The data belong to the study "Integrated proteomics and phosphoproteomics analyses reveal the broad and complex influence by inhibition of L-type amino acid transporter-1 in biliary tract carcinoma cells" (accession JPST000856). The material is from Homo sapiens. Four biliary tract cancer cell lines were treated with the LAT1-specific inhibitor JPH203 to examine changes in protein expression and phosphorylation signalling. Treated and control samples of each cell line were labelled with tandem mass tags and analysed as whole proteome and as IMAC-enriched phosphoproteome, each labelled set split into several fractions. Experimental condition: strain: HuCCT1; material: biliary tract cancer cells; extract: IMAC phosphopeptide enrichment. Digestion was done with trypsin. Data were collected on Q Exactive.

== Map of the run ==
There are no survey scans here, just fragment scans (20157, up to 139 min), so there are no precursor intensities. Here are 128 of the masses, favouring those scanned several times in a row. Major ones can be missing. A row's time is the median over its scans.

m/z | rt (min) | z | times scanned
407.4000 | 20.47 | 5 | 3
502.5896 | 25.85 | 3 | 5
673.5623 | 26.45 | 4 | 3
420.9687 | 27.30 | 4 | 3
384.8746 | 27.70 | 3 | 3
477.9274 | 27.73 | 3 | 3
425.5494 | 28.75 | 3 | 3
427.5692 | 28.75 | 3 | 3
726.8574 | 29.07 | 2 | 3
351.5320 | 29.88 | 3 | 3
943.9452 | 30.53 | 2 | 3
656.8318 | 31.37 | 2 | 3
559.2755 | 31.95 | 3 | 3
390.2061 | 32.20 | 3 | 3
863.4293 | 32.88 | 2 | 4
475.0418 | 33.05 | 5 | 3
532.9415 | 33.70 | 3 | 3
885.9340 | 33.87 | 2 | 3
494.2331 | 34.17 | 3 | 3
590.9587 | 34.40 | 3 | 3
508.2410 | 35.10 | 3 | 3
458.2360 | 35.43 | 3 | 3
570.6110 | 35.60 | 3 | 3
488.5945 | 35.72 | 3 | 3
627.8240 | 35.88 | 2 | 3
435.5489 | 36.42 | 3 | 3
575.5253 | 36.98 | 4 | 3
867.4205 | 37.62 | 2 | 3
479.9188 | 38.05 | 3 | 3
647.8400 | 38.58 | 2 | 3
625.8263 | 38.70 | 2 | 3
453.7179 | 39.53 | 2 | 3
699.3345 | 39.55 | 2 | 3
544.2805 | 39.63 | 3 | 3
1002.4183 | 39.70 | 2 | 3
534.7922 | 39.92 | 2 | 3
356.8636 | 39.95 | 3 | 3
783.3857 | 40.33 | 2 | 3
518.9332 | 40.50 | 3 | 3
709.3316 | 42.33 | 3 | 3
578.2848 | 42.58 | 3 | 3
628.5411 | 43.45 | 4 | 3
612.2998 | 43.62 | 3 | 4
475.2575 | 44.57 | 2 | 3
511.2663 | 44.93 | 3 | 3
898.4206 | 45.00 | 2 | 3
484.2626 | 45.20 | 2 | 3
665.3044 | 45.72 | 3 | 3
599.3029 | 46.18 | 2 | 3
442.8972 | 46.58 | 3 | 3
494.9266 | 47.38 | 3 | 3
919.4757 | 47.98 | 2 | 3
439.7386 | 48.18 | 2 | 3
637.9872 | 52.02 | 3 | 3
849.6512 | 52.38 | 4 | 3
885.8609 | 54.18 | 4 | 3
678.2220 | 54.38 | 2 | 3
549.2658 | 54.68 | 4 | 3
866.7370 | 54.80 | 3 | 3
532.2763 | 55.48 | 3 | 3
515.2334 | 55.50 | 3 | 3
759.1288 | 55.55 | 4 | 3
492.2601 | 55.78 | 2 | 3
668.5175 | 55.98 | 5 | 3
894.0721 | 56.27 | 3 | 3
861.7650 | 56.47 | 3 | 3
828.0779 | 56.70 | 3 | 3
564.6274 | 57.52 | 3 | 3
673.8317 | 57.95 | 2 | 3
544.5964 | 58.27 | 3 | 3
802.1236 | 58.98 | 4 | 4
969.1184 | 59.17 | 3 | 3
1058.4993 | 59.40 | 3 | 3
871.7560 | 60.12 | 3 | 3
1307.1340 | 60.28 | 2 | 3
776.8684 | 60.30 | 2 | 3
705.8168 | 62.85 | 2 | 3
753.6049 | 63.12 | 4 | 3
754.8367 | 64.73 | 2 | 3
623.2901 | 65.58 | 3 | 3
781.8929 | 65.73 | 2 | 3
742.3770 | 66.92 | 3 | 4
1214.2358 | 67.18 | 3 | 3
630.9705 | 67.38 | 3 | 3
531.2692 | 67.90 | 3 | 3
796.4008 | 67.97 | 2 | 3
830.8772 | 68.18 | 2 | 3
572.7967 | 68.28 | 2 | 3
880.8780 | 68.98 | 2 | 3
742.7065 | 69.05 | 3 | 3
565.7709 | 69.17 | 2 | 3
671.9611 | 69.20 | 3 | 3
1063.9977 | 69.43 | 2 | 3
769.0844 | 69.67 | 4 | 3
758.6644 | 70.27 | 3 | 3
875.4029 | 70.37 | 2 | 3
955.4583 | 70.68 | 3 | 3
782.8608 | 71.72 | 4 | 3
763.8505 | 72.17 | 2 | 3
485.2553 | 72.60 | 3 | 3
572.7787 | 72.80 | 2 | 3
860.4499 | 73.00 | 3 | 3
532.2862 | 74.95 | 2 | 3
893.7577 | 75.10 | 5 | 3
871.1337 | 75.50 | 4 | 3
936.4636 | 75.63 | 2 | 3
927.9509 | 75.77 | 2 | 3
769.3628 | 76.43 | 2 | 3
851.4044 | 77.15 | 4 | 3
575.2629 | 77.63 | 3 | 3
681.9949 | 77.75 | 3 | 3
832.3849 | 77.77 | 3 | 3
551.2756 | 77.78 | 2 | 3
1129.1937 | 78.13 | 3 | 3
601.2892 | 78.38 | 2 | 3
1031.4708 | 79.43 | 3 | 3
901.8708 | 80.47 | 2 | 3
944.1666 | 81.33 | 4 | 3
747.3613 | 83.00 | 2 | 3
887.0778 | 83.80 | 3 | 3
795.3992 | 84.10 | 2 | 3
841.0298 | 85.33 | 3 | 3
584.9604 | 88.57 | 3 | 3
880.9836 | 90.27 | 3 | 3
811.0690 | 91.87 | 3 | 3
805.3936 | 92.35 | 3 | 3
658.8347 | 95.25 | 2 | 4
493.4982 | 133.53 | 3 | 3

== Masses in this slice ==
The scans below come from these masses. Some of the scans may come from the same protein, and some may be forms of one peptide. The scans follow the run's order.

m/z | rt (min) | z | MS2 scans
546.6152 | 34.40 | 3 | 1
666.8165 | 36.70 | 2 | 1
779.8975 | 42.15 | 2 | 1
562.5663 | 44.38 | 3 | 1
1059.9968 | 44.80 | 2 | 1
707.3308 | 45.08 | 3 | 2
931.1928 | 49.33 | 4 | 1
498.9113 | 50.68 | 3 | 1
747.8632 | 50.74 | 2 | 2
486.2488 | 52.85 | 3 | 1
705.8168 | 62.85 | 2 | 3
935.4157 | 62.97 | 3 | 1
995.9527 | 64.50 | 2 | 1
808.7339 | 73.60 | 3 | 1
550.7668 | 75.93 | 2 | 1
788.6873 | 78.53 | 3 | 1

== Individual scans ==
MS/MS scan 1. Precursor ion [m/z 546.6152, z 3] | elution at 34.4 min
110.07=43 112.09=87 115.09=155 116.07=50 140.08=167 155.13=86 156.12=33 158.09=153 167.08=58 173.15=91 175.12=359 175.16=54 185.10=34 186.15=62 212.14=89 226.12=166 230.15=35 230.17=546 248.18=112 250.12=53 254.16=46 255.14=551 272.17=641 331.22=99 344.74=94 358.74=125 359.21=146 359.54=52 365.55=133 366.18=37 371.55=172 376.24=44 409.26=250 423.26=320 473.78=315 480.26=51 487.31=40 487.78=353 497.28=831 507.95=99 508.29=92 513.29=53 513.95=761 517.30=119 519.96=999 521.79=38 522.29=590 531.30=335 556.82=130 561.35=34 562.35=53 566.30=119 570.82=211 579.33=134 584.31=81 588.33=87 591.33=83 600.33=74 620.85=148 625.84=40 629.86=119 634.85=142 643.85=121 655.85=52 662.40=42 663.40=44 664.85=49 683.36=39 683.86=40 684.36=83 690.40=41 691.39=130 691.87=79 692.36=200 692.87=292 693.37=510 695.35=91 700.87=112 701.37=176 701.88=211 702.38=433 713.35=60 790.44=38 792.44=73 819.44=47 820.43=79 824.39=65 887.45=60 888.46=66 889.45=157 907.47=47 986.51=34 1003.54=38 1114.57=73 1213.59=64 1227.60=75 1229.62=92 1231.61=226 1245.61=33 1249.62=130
Proposed peptide: (+229.16)-EK(+229.16)EES(+79.97)PQPR (prob. 0.99)
Protein: Protein CUSTOS (CUSTOS, Q96C57)
Peaks accounted for:
ion	m/z
y1	175.12
y2	272.17
y4	497.28
b1	359.21
b2 2+	358.74
b3 2+	423.26
b4 2+	487.78
y1-NH3	158.09
y2-H2O	254.16
y2-NH3	255.14
y4-NH3	480.26
y5-H3PO4	566.30
y6-H3PO4	695.35
y7-H3PO4	824.39
y8-H3PO4 2+	591.33
b5-H3PO4 2+	522.29
b6-H3PO4 2+	570.82
b7-H3PO4 2+	634.85
a1	331.22
precursor-H3PO4 3+	513.95
imm(R-NH3)	112.09
cleaved tag	230.17

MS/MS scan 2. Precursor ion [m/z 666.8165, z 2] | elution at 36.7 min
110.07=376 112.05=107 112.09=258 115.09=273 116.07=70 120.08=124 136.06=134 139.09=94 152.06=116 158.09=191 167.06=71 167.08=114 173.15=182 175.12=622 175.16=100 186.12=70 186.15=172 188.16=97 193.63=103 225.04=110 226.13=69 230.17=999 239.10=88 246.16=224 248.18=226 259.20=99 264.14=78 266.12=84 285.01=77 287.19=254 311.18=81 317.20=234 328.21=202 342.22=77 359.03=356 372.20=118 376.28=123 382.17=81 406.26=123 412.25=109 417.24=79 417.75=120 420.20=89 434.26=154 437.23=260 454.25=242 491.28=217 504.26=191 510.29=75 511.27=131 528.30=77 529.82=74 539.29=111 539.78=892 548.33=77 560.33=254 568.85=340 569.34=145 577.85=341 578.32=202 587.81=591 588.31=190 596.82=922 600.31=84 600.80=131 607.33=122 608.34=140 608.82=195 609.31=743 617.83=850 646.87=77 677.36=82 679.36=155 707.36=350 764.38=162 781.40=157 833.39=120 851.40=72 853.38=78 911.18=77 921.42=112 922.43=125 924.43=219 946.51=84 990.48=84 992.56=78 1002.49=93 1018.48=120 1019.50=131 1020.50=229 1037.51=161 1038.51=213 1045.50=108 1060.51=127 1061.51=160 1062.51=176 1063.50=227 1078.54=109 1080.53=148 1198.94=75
Proposed peptide: (+229.16)-GFGSEGS(+79.97)RAR (prob. 0.99)
Protein: Isoform 2 of RNA-binding protein 8A (RBM8A, Q9Y5S9-2)
Peaks accounted for:
ion	m/z
y1	175.12
y2	246.16
b1	287.19
b2	434.26
b3	491.28
b4	578.32
b5	707.36
b6	764.38
y1-NH3	158.09
y5-H3PO4	528.30
b7-H3PO4	833.39
a1	259.20
a2	406.26
a5	679.36
precursor-H3PO4 2+	617.83
imm(R-NH3)	112.09
imm(F)	120.08
cleaved tag	230.17

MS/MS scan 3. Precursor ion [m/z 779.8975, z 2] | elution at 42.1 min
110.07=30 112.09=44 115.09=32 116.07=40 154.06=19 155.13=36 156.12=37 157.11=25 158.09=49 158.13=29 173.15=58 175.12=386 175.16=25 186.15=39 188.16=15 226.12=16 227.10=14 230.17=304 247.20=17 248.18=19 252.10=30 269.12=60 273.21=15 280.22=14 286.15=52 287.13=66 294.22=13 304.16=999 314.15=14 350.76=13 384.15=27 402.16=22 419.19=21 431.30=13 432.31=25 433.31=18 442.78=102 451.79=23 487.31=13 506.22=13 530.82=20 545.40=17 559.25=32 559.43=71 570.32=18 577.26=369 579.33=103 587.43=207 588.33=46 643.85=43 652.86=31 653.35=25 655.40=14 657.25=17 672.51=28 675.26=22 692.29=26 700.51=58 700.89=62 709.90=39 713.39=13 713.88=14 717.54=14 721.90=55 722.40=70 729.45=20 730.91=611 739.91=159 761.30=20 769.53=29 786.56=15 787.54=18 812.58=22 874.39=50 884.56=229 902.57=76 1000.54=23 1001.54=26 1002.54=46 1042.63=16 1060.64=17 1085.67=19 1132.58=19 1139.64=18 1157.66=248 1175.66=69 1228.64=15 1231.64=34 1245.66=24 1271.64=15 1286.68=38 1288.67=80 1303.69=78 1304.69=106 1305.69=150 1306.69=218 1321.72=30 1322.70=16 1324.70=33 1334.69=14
Proposed peptide: (+229.16)-K(+229.16)LS(+79.97)DASDER (prob. 0.99)
Protein: Protein FAM91A1 (FAM91A1, Q658Y4)
Peaks accounted for:
ion	m/z
y1	175.12
y2	304.16
y3	419.19
y4	506.22
y5	577.26
y6	692.29
b1	587.43
b2	700.51
y1-H2O	157.11
y1-NH3	158.09
y2-H2O	286.15
y2-NH3	287.13
y3-NH3	402.16
y5-H2O	559.25
y6-NH3	675.26
y7-H3PO4	761.30
y8-H3PO4	874.39
b3-H3PO4	769.53
b4-H3PO4	884.56
b4-H3PO4 2+	442.78
b6-H3PO4	1042.63
b7-H3PO4	1157.66
b7-H3PO4 2+	579.33
b8-H3PO4 2+	643.85
a1	559.43
a2	672.51
precursor-H3PO4 2+	730.91
imm(R-NH3)	112.09
cleaved tag	230.17

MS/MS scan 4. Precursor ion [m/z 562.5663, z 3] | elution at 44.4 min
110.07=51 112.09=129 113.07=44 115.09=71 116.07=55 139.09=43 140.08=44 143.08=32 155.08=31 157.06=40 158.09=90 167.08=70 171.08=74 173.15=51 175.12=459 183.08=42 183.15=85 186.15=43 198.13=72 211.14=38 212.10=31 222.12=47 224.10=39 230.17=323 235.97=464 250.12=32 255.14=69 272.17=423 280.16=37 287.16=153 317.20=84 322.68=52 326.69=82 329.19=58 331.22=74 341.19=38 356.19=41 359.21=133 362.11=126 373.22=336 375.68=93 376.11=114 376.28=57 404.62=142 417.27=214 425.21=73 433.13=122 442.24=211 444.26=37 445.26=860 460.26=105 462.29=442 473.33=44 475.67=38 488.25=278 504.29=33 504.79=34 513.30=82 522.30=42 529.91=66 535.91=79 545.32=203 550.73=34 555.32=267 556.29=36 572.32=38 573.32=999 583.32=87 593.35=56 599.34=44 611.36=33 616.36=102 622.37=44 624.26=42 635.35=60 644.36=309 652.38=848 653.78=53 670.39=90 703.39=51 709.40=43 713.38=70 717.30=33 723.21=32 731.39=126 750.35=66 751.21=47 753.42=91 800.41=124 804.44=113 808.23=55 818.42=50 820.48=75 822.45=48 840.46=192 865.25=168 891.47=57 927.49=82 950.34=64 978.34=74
Proposed peptide: none found

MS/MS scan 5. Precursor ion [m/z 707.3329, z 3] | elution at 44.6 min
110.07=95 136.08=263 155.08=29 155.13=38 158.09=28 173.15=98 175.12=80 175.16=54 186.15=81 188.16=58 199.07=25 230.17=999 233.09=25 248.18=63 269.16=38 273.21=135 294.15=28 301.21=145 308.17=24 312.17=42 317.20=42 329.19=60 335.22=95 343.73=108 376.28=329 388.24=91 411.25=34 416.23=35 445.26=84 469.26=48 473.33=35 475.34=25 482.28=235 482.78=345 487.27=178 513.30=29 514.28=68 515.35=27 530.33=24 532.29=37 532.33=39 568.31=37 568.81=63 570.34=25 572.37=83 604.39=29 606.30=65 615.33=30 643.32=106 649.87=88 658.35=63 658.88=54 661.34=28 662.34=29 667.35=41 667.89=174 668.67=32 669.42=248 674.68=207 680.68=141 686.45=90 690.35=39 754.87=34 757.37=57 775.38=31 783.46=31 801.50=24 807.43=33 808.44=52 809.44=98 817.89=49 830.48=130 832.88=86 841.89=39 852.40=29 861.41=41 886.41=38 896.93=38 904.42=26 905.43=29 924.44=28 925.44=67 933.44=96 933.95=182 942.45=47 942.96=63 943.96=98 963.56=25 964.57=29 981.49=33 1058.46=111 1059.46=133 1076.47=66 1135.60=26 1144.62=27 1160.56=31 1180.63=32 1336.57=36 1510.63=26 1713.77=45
Proposed peptide: (+229.16)-ASGS(+79.97)ENEGDYNPGRK(+229.16) picked at isotope +1 (prob. 0.90)
Protein: DNA topoisomerase 2-beta (TOP2B, Q02880)
Peaks accounted for:
ion	m/z
y1	376.28
y4	686.45
y4 2+	343.73
y6	963.56
y6 2+	482.28
y8	1135.60
y8 2+	568.31
b1	301.21
b2	388.24
b3	445.26
y2-NH3	515.35
y3-NH3	572.37
y4-NH3	669.42
y4-NH3 2+	335.22
y5-NH3	783.46
b4-H3PO4	514.28
b5-H3PO4	643.32
b6-H3PO4	757.37
b7-H3PO4	886.41
b9-H3PO4	1058.46
a1	273.21
imm(Y)	136.08
cleaved tag	230.17
y6 2+ 13C	482.78
y8 2+ 13C	568.81
y6 13C	964.57
b9-H3PO4 13C	1059.46

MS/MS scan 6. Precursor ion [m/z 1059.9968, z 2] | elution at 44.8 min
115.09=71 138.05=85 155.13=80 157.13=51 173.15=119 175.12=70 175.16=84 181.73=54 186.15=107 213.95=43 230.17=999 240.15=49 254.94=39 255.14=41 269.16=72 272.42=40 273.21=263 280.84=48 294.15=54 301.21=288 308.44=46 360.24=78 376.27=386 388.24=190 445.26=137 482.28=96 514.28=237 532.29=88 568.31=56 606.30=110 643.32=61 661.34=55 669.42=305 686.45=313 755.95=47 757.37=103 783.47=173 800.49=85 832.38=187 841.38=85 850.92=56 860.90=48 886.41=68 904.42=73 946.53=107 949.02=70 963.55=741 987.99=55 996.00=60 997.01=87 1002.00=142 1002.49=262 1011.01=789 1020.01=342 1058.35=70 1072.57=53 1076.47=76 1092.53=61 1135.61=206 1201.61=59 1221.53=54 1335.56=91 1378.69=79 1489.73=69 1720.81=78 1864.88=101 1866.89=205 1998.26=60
Proposed peptide: (+229.16)-ASGS(+79.97)ENEGDYNPGRK(+229.16) (prob. 0.99)
Protein: DNA topoisomerase 2-beta (TOP2B, Q02880)
Peaks accounted for:
ion	m/z
y1	376.27
y4	686.45
y5	800.49
y6	963.55
y8	1135.61
y8 2+	568.31
y10	1378.69
b1	301.21
b2	388.24
b3	445.26
y4-NH3	669.42
y5-NH3	783.47
y6-NH3	946.53
y11-H2O	1489.73
y14-H3PO4	1720.81
y14-H3PO4 2+	860.90
b4-H3PO4	514.28
b5-H3PO4	643.32
b6-H3PO4	757.37
b7-H3PO4	886.41
b10-H3PO4	1221.53
b11-H3PO4	1335.56
a1	273.21
a2	360.24
precursor-H3PO4 2+	1011.01
cleaved tag	230.17

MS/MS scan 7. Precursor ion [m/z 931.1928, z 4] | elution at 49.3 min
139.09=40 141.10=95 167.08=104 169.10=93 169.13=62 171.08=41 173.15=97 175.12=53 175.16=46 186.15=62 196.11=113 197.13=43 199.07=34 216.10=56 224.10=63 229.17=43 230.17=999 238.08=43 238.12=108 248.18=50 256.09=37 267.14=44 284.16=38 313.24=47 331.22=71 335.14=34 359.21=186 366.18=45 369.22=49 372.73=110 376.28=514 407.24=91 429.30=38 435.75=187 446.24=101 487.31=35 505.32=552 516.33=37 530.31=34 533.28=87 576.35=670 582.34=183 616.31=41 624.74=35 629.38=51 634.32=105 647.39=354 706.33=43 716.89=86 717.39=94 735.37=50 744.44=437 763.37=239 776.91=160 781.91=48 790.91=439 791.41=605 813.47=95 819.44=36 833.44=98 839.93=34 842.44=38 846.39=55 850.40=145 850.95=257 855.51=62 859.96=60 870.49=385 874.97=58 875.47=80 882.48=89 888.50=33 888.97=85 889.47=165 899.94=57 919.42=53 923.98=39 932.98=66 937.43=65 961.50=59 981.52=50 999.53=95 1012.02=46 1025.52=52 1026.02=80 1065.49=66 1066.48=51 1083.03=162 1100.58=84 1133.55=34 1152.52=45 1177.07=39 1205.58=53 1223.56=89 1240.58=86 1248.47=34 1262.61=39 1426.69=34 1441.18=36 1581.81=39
Proposed peptide: (+229.16)-ESSTESSQSAK(+229.16)PVSGQDTSGNTEGS(+79.97)PAAEK(+229.16) picked at isotope +1 (prob. 0.99)
Protein: Chloride channel CLIC-like protein 1 (CLCC1, Q96S66)
Peaks accounted for:
ion	m/z
y1	376.28
y2	505.32
y3	576.35
y4	647.39
y5	744.44
y5 2+	372.73
b1	359.21
b2	446.24
b3	533.28
b4	634.32
b5	763.37
b6	850.40
b7	937.43
b8	1065.49
b9	1152.52
b10	1223.56
b11 2+	790.91
b13 2+	888.97
y2-H2O	487.31
y4-H2O	629.38
y6-H3PO4	813.47
y6-H3PO4 2+	407.24
y7-H3PO4	870.49
y7-H3PO4 2+	435.75
y8-H3PO4	999.53
y9-H3PO4	1100.58
b4-H2O	616.31
b7-H2O	919.42
b11-H2O 2+	781.91
b14-NH3 2+	923.98
a1	331.22
a5	735.37
PA-CO internal	141.10
PA internal	169.10
PV-CO internal	169.13
PV internal	197.13
SQ internal	216.10
PVS internal	284.16
AK(+229.16) internal	429.30
SAK(+229.16) internal	516.33
cleaved tag	230.17
b11 2+ 13C	791.41
b13 2+ 13C	889.47

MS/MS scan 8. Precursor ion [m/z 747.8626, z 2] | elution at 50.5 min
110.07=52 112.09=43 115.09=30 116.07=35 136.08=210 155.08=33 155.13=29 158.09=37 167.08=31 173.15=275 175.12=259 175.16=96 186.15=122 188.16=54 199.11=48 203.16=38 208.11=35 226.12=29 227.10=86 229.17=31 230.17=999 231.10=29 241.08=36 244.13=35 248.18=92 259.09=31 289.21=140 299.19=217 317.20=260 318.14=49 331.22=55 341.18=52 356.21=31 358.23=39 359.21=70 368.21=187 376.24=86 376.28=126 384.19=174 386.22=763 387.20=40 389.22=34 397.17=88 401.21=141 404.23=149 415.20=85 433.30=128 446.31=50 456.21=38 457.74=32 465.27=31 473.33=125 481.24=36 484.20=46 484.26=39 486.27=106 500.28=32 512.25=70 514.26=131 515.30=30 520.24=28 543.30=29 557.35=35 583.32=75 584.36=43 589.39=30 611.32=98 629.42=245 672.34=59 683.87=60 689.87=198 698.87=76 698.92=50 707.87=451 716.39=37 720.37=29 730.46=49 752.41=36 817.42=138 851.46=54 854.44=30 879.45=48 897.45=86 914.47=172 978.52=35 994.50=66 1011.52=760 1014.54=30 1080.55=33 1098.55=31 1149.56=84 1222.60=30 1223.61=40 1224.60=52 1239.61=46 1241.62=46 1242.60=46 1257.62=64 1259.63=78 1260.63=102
Proposed peptide: (+229.16)-S(+79.97)SPPPGYVPER (prob. 0.75); else (+229.16)-SS(+79.97)PPPGYVPER (prob. 0.25)
The peaks do not settle the modification site.
Protein: Mitogen-activated protein kinase kinase kinase 3 (MAP3K3, Q99759)
Peaks accounted for (top candidate):
ion	m/z
y1	175.12
y3	401.21
y4	500.28
y6	720.37
y7	817.42
y8	914.47
y8 2+	457.74
y9	1011.52
y10	1098.55
b1	397.17
b2	484.20
y1-NH3	158.09
y3-NH3	384.19
y8-NH3	897.45
y9-NH3	994.50
y10-H2O	1080.55
b2-H3PO4	386.22
a2	456.21
precursor-H3PO4 2+	698.87
PGY internal	318.14
PPGY internal	415.20
PPPGY internal	512.25
PPGYV internal	514.26
PPPGYV internal	611.32
imm(R-NH3)	112.09
imm(Y)	136.08
cleaved tag	230.17

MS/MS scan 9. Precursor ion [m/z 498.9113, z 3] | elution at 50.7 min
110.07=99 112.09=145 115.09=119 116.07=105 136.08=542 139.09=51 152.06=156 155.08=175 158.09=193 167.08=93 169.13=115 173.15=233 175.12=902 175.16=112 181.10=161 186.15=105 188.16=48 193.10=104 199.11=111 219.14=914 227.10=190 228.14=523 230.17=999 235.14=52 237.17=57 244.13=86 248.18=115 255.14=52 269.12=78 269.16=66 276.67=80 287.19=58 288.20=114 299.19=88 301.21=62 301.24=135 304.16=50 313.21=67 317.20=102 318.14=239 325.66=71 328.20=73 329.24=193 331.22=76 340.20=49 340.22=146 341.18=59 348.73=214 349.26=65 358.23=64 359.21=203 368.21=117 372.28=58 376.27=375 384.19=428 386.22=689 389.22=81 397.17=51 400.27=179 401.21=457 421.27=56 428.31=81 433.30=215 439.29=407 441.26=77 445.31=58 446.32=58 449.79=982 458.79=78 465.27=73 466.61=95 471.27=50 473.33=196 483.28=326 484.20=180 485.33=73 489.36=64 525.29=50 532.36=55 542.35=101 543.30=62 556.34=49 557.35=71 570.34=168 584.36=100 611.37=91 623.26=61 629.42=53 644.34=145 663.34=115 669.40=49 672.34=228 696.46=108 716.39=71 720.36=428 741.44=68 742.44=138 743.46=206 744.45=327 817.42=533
Proposed peptide: (+229.16)-SS(+79.97)PPPGYVPER (prob. 0.90); else (+229.16)-S(+79.97)SPPPGYVPER (prob. 0.05)
The peaks do not settle the modification site.
Protein: Mitogen-activated protein kinase kinase kinase 3 (MAP3K3, Q99759)
Peaks accounted for (top candidate):
ion	m/z
y1	175.12
y2	304.16
y3	401.21
y5	663.34
y6	720.36
y7	817.42
b1	317.20
b2	484.20
y1-NH3	158.09
y3-NH3	384.19
b2-H3PO4	386.22
b3-H3PO4	483.28
PGY internal	318.14
imm(R-NH3)	112.09
imm(Y)	136.08
cleaved tag	230.17

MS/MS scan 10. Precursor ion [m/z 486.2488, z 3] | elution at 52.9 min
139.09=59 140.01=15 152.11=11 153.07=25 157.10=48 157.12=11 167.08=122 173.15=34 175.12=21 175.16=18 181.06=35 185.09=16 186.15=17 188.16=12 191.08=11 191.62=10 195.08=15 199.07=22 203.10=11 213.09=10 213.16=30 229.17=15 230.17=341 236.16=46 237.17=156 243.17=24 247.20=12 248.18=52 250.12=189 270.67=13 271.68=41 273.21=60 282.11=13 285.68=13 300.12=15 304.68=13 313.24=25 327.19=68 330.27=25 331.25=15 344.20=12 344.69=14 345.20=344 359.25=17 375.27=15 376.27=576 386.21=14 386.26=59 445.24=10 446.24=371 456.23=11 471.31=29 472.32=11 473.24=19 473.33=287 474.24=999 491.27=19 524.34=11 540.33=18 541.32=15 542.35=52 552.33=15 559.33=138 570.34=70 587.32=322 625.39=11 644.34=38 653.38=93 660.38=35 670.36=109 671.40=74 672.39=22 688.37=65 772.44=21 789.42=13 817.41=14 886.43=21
Proposed peptide: (+229.16)-DELTES(+79.97)PK(+229.16) (prob. 0.99)
Protein: SERPINE1 mRNA-binding protein 1 (SERBP1, Q8NC51)
Peaks accounted for:
ion	m/z
y1	376.27
y2	473.33
y2 2+	237.17
b1	345.20
b2	474.24
b3	587.32
b4	688.37
b5	817.41
y1-NH3	359.25
y3-H3PO4	542.35
y3-H3PO4 2+	271.68
y4-H3PO4	671.40
y5-H3PO4	772.44
b2-H2O	456.23
b4-H2O	670.36
b6-H3PO4	886.43
a2	446.24
a3	559.33
a4	660.38
a5	789.42
cleaved tag	230.17

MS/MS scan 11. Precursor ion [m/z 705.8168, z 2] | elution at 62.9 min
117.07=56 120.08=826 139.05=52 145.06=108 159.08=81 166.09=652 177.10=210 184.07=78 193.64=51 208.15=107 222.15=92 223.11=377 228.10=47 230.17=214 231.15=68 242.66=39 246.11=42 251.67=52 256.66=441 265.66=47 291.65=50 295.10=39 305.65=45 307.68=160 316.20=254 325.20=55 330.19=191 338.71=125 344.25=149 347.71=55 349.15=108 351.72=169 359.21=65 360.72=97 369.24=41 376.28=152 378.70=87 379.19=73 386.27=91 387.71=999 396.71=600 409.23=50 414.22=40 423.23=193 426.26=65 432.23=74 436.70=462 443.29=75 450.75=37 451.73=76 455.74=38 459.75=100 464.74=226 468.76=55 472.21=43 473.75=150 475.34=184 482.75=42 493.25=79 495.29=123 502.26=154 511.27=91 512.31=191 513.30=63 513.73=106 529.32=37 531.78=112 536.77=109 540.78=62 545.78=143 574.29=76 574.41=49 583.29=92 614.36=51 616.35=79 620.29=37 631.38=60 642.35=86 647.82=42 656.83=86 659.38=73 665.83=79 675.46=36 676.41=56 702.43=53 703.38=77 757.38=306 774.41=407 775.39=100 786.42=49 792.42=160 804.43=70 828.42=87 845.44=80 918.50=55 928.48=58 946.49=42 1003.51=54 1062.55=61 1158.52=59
Proposed peptide: unassigned

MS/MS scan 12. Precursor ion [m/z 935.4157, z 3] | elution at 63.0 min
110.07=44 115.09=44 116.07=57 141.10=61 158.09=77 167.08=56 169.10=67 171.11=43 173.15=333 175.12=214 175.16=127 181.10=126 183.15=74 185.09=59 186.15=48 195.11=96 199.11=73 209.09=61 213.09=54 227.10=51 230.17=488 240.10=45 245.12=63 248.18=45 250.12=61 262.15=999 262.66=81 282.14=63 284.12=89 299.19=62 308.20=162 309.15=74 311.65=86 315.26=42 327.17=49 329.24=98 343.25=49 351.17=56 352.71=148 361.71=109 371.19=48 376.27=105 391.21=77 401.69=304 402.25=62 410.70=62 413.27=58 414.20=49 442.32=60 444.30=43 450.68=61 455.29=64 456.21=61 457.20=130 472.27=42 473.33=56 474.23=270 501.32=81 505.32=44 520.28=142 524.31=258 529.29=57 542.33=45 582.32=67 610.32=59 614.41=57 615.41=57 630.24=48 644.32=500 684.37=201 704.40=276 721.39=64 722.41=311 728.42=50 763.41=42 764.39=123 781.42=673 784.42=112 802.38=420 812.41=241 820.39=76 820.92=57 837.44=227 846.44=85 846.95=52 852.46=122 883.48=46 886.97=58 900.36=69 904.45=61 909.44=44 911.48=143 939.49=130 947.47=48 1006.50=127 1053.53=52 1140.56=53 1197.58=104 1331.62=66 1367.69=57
Proposed peptide: (+229.16)-S(+79.97)RS(+79.97)PTPPS(+79.97)SAGLGSNSAPPIPDSR (prob. 0.15); else (+229.16)-S(+79.97)RS(+79.97)PTPPSS(+79.97)AGLGSNSAPPIPDSR (prob. 0.15); else (+229.16)-S(+79.97)RSPT(+79.97)PPSS(+79.97)AGLGSNSAPPIPDSR (prob. 0.15); else (+229.16)-S(+79.97)RSPT(+79.97)PPS(+79.97)SAGLGSNSAPPIPDSR (prob. 0.15); else something unlisted (prob. 0.40)
The peaks do not settle the modification site.
Protein: Calcium homeostasis endoplasmic reticulum protein (CHERP, Q8IWX8), if the peptide is right
Peaks accounted for (top candidate):
ion	m/z
y1	175.12
y2	262.15
y4	474.23
y6	684.37
y7	781.42
y7 2+	391.21
y8	852.46
y9	939.49
y10	1053.53
y11	1140.56
y12	1197.58
y14	1367.69
y1-NH3	158.09
y2-NH3	245.12
y4-NH3	457.20
y7-H2O	763.41
y7-NH3	764.39
b2-H3PO4	455.29
b3-H3PO4 2+	311.65
b5-H3PO4	820.39
b5-H2O	900.36
b5-H3PO4 2+	410.70
b5-H2O 2+	450.68
PPI internal	308.20
PPIPD internal	520.28
cleaved tag	230.17

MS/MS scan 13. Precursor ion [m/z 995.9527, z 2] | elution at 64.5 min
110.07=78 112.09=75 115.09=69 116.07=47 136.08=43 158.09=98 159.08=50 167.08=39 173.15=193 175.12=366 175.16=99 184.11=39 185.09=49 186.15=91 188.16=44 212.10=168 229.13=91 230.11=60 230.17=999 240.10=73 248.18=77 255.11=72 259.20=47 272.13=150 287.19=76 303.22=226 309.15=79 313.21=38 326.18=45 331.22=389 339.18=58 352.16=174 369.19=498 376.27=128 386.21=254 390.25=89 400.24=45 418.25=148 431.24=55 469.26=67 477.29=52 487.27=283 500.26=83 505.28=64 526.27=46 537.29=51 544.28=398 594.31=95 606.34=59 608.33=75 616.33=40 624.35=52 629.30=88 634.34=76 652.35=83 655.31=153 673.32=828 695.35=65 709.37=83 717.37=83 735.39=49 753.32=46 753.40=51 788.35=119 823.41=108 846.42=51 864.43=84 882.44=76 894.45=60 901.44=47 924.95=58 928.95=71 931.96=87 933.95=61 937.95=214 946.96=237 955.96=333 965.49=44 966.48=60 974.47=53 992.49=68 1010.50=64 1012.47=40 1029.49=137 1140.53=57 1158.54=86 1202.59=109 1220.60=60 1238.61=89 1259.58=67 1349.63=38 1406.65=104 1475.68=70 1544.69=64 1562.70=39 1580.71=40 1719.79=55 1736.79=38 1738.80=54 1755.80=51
Proposed peptide: (+229.16)-TSSFT(+79.97)EQLDEGTPNR (prob. 0.80); else (+229.16)-TSS(+79.97)FTEQLDEGTPNR (prob. 0.15)
The peaks do not settle the modification site.
Protein: Golgin subfamily A member 4 (GOLGA4, Q13439)
Peaks accounted for (top candidate):
ion	m/z
y1	175.12
y3	386.21
y5	544.28
y6	673.32
y7	788.35
y8	901.44
y9	1029.49
y10	1158.54
b1	331.22
b2	418.25
b3	505.28
b4	652.35
y1-NH3	158.09
y2-NH3	272.13
y3-NH3	369.19
y5-H2O	526.27
y6-H2O	655.31
y9-NH3	1012.47
y10-H2O	1140.53
y13-H3PO4	1475.68
y14-H3PO4	1562.70
b2-H2O	400.24
b4-H2O	634.34
b5-H3PO4	735.39
b6-H3PO4	864.43
b7-H3PO4	992.49
b9-H3PO4	1220.60
b10-H3PO4	1349.63
b11-H3PO4	1406.65
a1	303.22
a2	390.25
a3	477.29
a4	624.35
precursor-H3PO4 2+	946.96
GT internal	159.08
PN-CO internal	184.11
PN internal	212.10
imm(R-NH3)	112.09
cleaved tag	230.17

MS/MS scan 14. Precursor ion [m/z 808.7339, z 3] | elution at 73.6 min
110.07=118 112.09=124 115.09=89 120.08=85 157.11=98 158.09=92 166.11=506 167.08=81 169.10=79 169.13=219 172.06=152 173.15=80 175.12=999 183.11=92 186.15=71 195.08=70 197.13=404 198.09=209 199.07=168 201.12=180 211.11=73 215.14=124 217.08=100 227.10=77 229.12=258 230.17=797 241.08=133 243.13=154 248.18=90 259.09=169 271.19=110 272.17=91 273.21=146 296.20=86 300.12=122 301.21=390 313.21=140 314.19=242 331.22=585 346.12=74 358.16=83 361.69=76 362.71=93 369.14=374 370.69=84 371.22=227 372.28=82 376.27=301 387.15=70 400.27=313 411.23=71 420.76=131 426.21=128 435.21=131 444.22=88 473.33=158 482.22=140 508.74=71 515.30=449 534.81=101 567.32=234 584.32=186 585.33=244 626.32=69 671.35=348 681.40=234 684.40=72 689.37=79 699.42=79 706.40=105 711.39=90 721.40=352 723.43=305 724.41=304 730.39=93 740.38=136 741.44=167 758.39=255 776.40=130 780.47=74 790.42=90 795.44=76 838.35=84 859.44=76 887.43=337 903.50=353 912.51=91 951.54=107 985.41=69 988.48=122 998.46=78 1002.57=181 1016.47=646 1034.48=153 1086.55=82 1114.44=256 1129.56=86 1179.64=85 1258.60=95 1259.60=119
Proposed peptide: (+229.16)-AVDSSS(+79.97)EEIEVEVPVVDRR (prob. 0.85); else (+229.16)-AVDS(+79.97)SSEEIEVEVPVVDRR (prob. 0.10)
The peaks do not settle the modification site.
Protein: Soluble lamin-associated protein of 75 kDa (FAM169A, Q9Y6X4)
Peaks accounted for (top candidate):
ion	m/z
y1	175.12
y2	331.22
y2 2+	166.11
y6	741.44
y6 2+	371.22
y7 2+	420.76
y9 2+	534.81
b1	301.21
b2	400.27
b3	515.30
b5	689.37
b7	985.41
b8	1114.44
y1-H2O	157.11
y1-NH3	158.09
y2-H2O	313.21
y2-NH3	314.19
y6-H2O	723.43
y6-NH3	724.41
y6-NH3 2+	362.71
y8-H2O	951.54
y10-H2O	1179.64
y12-H2O 2+	711.39
y13-NH3 2+	776.40
b4-H2O	584.32
b5-H2O	671.35
b6-H3PO4	758.39
b6-H2O	838.35
b7-H3PO4	887.43
b8-H3PO4	1016.47
b9-H3PO4	1129.56
b10-H3PO4	1258.60
a1	273.21
a2	372.28
VP-CO internal	169.13
VP internal	197.13
EV-CO internal	201.12
EV-H2O internal	211.11
EI-CO internal	215.14
EV internal	229.12
EE-H2O internal	241.08
EI internal	243.13
EE internal	259.09
VPV internal	296.20
EVE internal	358.16
PVVD internal	411.23
PVVDR internal	567.32
imm(R-NH3)	112.09
cleaved tag	230.17
b10-H3PO4 13C	1259.60

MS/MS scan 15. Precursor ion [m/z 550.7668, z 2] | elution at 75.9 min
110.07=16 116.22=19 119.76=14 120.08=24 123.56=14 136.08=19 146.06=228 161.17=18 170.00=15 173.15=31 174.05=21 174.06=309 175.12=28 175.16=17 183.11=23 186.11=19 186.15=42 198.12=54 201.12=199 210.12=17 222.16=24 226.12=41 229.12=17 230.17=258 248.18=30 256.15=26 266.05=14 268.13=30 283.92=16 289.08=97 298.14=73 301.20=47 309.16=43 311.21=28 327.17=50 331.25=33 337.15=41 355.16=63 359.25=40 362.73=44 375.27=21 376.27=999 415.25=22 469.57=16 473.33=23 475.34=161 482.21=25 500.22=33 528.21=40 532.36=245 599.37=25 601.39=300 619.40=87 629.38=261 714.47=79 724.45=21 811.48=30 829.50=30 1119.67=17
Proposed peptide: (+42.01)-MDLS(+79.97)GVK(+229.16) (prob. 0.50); else (+42.01)-MDIS(+79.97)GVK(+229.16) (prob. 0.50)
These differ only by I and L, which have the same mass.
Protein: Ubiquitin carboxyl-terminal hydrolase 53 (USP53, Q70EK8) (or a close relative)
Peaks accounted for (top candidate):
ion	m/z
y1	376.27
y2	475.34
y3	532.36
b1	174.06
b2	289.08
y1-NH3	359.25
y4-H3PO4	601.39
y4-H3PO4 2+	301.20
y5-H3PO4	714.47
y6-H3PO4	829.50
y6-H3PO4 2+	415.25
b5-H3PO4	528.21
a1	146.06
DL-CO internal	201.12
DL internal	229.12
cleaved tag	230.17

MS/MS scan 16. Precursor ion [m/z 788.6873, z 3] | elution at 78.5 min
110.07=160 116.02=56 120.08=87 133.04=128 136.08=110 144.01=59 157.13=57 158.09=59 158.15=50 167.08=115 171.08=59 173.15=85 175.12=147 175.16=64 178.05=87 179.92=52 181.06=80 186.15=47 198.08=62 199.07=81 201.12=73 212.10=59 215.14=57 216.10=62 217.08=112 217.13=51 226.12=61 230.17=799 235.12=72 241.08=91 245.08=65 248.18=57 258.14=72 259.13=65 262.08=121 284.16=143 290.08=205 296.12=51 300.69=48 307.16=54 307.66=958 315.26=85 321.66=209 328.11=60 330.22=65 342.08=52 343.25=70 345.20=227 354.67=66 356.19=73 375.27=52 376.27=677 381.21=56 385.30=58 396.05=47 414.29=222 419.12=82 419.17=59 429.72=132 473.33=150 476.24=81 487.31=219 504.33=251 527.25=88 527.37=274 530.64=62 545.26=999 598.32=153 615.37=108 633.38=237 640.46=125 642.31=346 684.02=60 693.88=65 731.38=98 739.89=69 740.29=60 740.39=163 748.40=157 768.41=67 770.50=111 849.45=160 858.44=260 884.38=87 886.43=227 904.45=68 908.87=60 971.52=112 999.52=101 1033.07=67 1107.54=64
Proposed peptide: (+229.16)-DMS(+79.97)PPFIC(+57.02)EETDEQK(+229.16) (prob. 0.99)
Protein: EH domain-binding protein 1 (EHBP1, Q8NDI1)
Peaks accounted for:
ion	m/z
y1	376.27
y2	504.33
y3	633.38
y4	748.40
y5	849.45
y7	1107.54
b1	345.20
b2	476.24
b4	740.29
y2-NH3	487.31
y3-H2O	615.37
y4-NH3	731.38
b3-H3PO4	545.26
b4-H3PO4	642.31
b6-H3PO4	886.43
b7-H3PO4	999.52
C(+57.02)EE internal	419.12
imm(F)	120.08
imm(C(cam))	133.04
cleaved tag	230.17

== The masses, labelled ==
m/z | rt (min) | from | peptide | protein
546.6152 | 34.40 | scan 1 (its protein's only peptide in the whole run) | (+229.16)-EK(+229.16)EES(+79.97)PQPR | CUSTOS (rests on one peptide)
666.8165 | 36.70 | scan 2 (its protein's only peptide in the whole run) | (+229.16)-GFGSEGS(+79.97)RAR | RBM8A (rests on one peptide)
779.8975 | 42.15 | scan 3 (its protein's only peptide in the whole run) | (+229.16)-K(+229.16)LS(+79.97)DASDER | FAM91A1 (rests on one peptide)
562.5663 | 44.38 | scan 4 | unknown | -
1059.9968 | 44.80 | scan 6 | (+229.16)-ASGS(+79.97)ENEGDYNPGRK(+229.16) | TOP2B
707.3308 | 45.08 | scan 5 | (+229.16)-ASGS(+79.97)ENEGDYNPGRK(+229.16) picked at isotope +1 | TOP2B
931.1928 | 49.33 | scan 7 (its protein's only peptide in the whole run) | (+229.16)-ESSTESSQSAK(+229.16)PVSGQDTSGNTEGS(+79.97)PAAEK(+229.16) picked at isotope +1 | CLCC1 (rests on one peptide)
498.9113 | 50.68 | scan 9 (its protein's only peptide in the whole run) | (+229.16)-SS(+79.97)PPPGYVPER (site uncertain) | MAP3K3 (rests on one peptide)
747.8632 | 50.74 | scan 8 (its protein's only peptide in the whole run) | (+229.16)-S(+79.97)SPPPGYVPER (site uncertain) | MAP3K3 (rests on one peptide)
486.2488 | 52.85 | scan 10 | (+229.16)-DELTES(+79.97)PK(+229.16) | SERBP1
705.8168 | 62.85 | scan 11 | unknown | -
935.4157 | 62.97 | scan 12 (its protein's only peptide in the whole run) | (+229.16)-S(+79.97)RS(+79.97)PTPPS(+79.97)SAGLGSNSAPPIPDSR (only a guess) | CHERP, if the peptide is right (rests on one peptide)
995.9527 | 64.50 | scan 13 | (+229.16)-TSSFT(+79.97)EQLDEGTPNR (site uncertain) | GOLGA4
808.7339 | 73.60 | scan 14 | (+229.16)-AVDSSS(+79.97)EEIEVEVPVVDRR (site uncertain) | FAM169A
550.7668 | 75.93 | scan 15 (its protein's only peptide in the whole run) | (+42.01)-MDLS(+79.97)GVK(+229.16) (I or L uncertain) | USP53 (or a close relative) (rests on one peptide)
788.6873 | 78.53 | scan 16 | (+229.16)-DMS(+79.97)PPFIC(+57.02)EETDEQK(+229.16) | EHBP1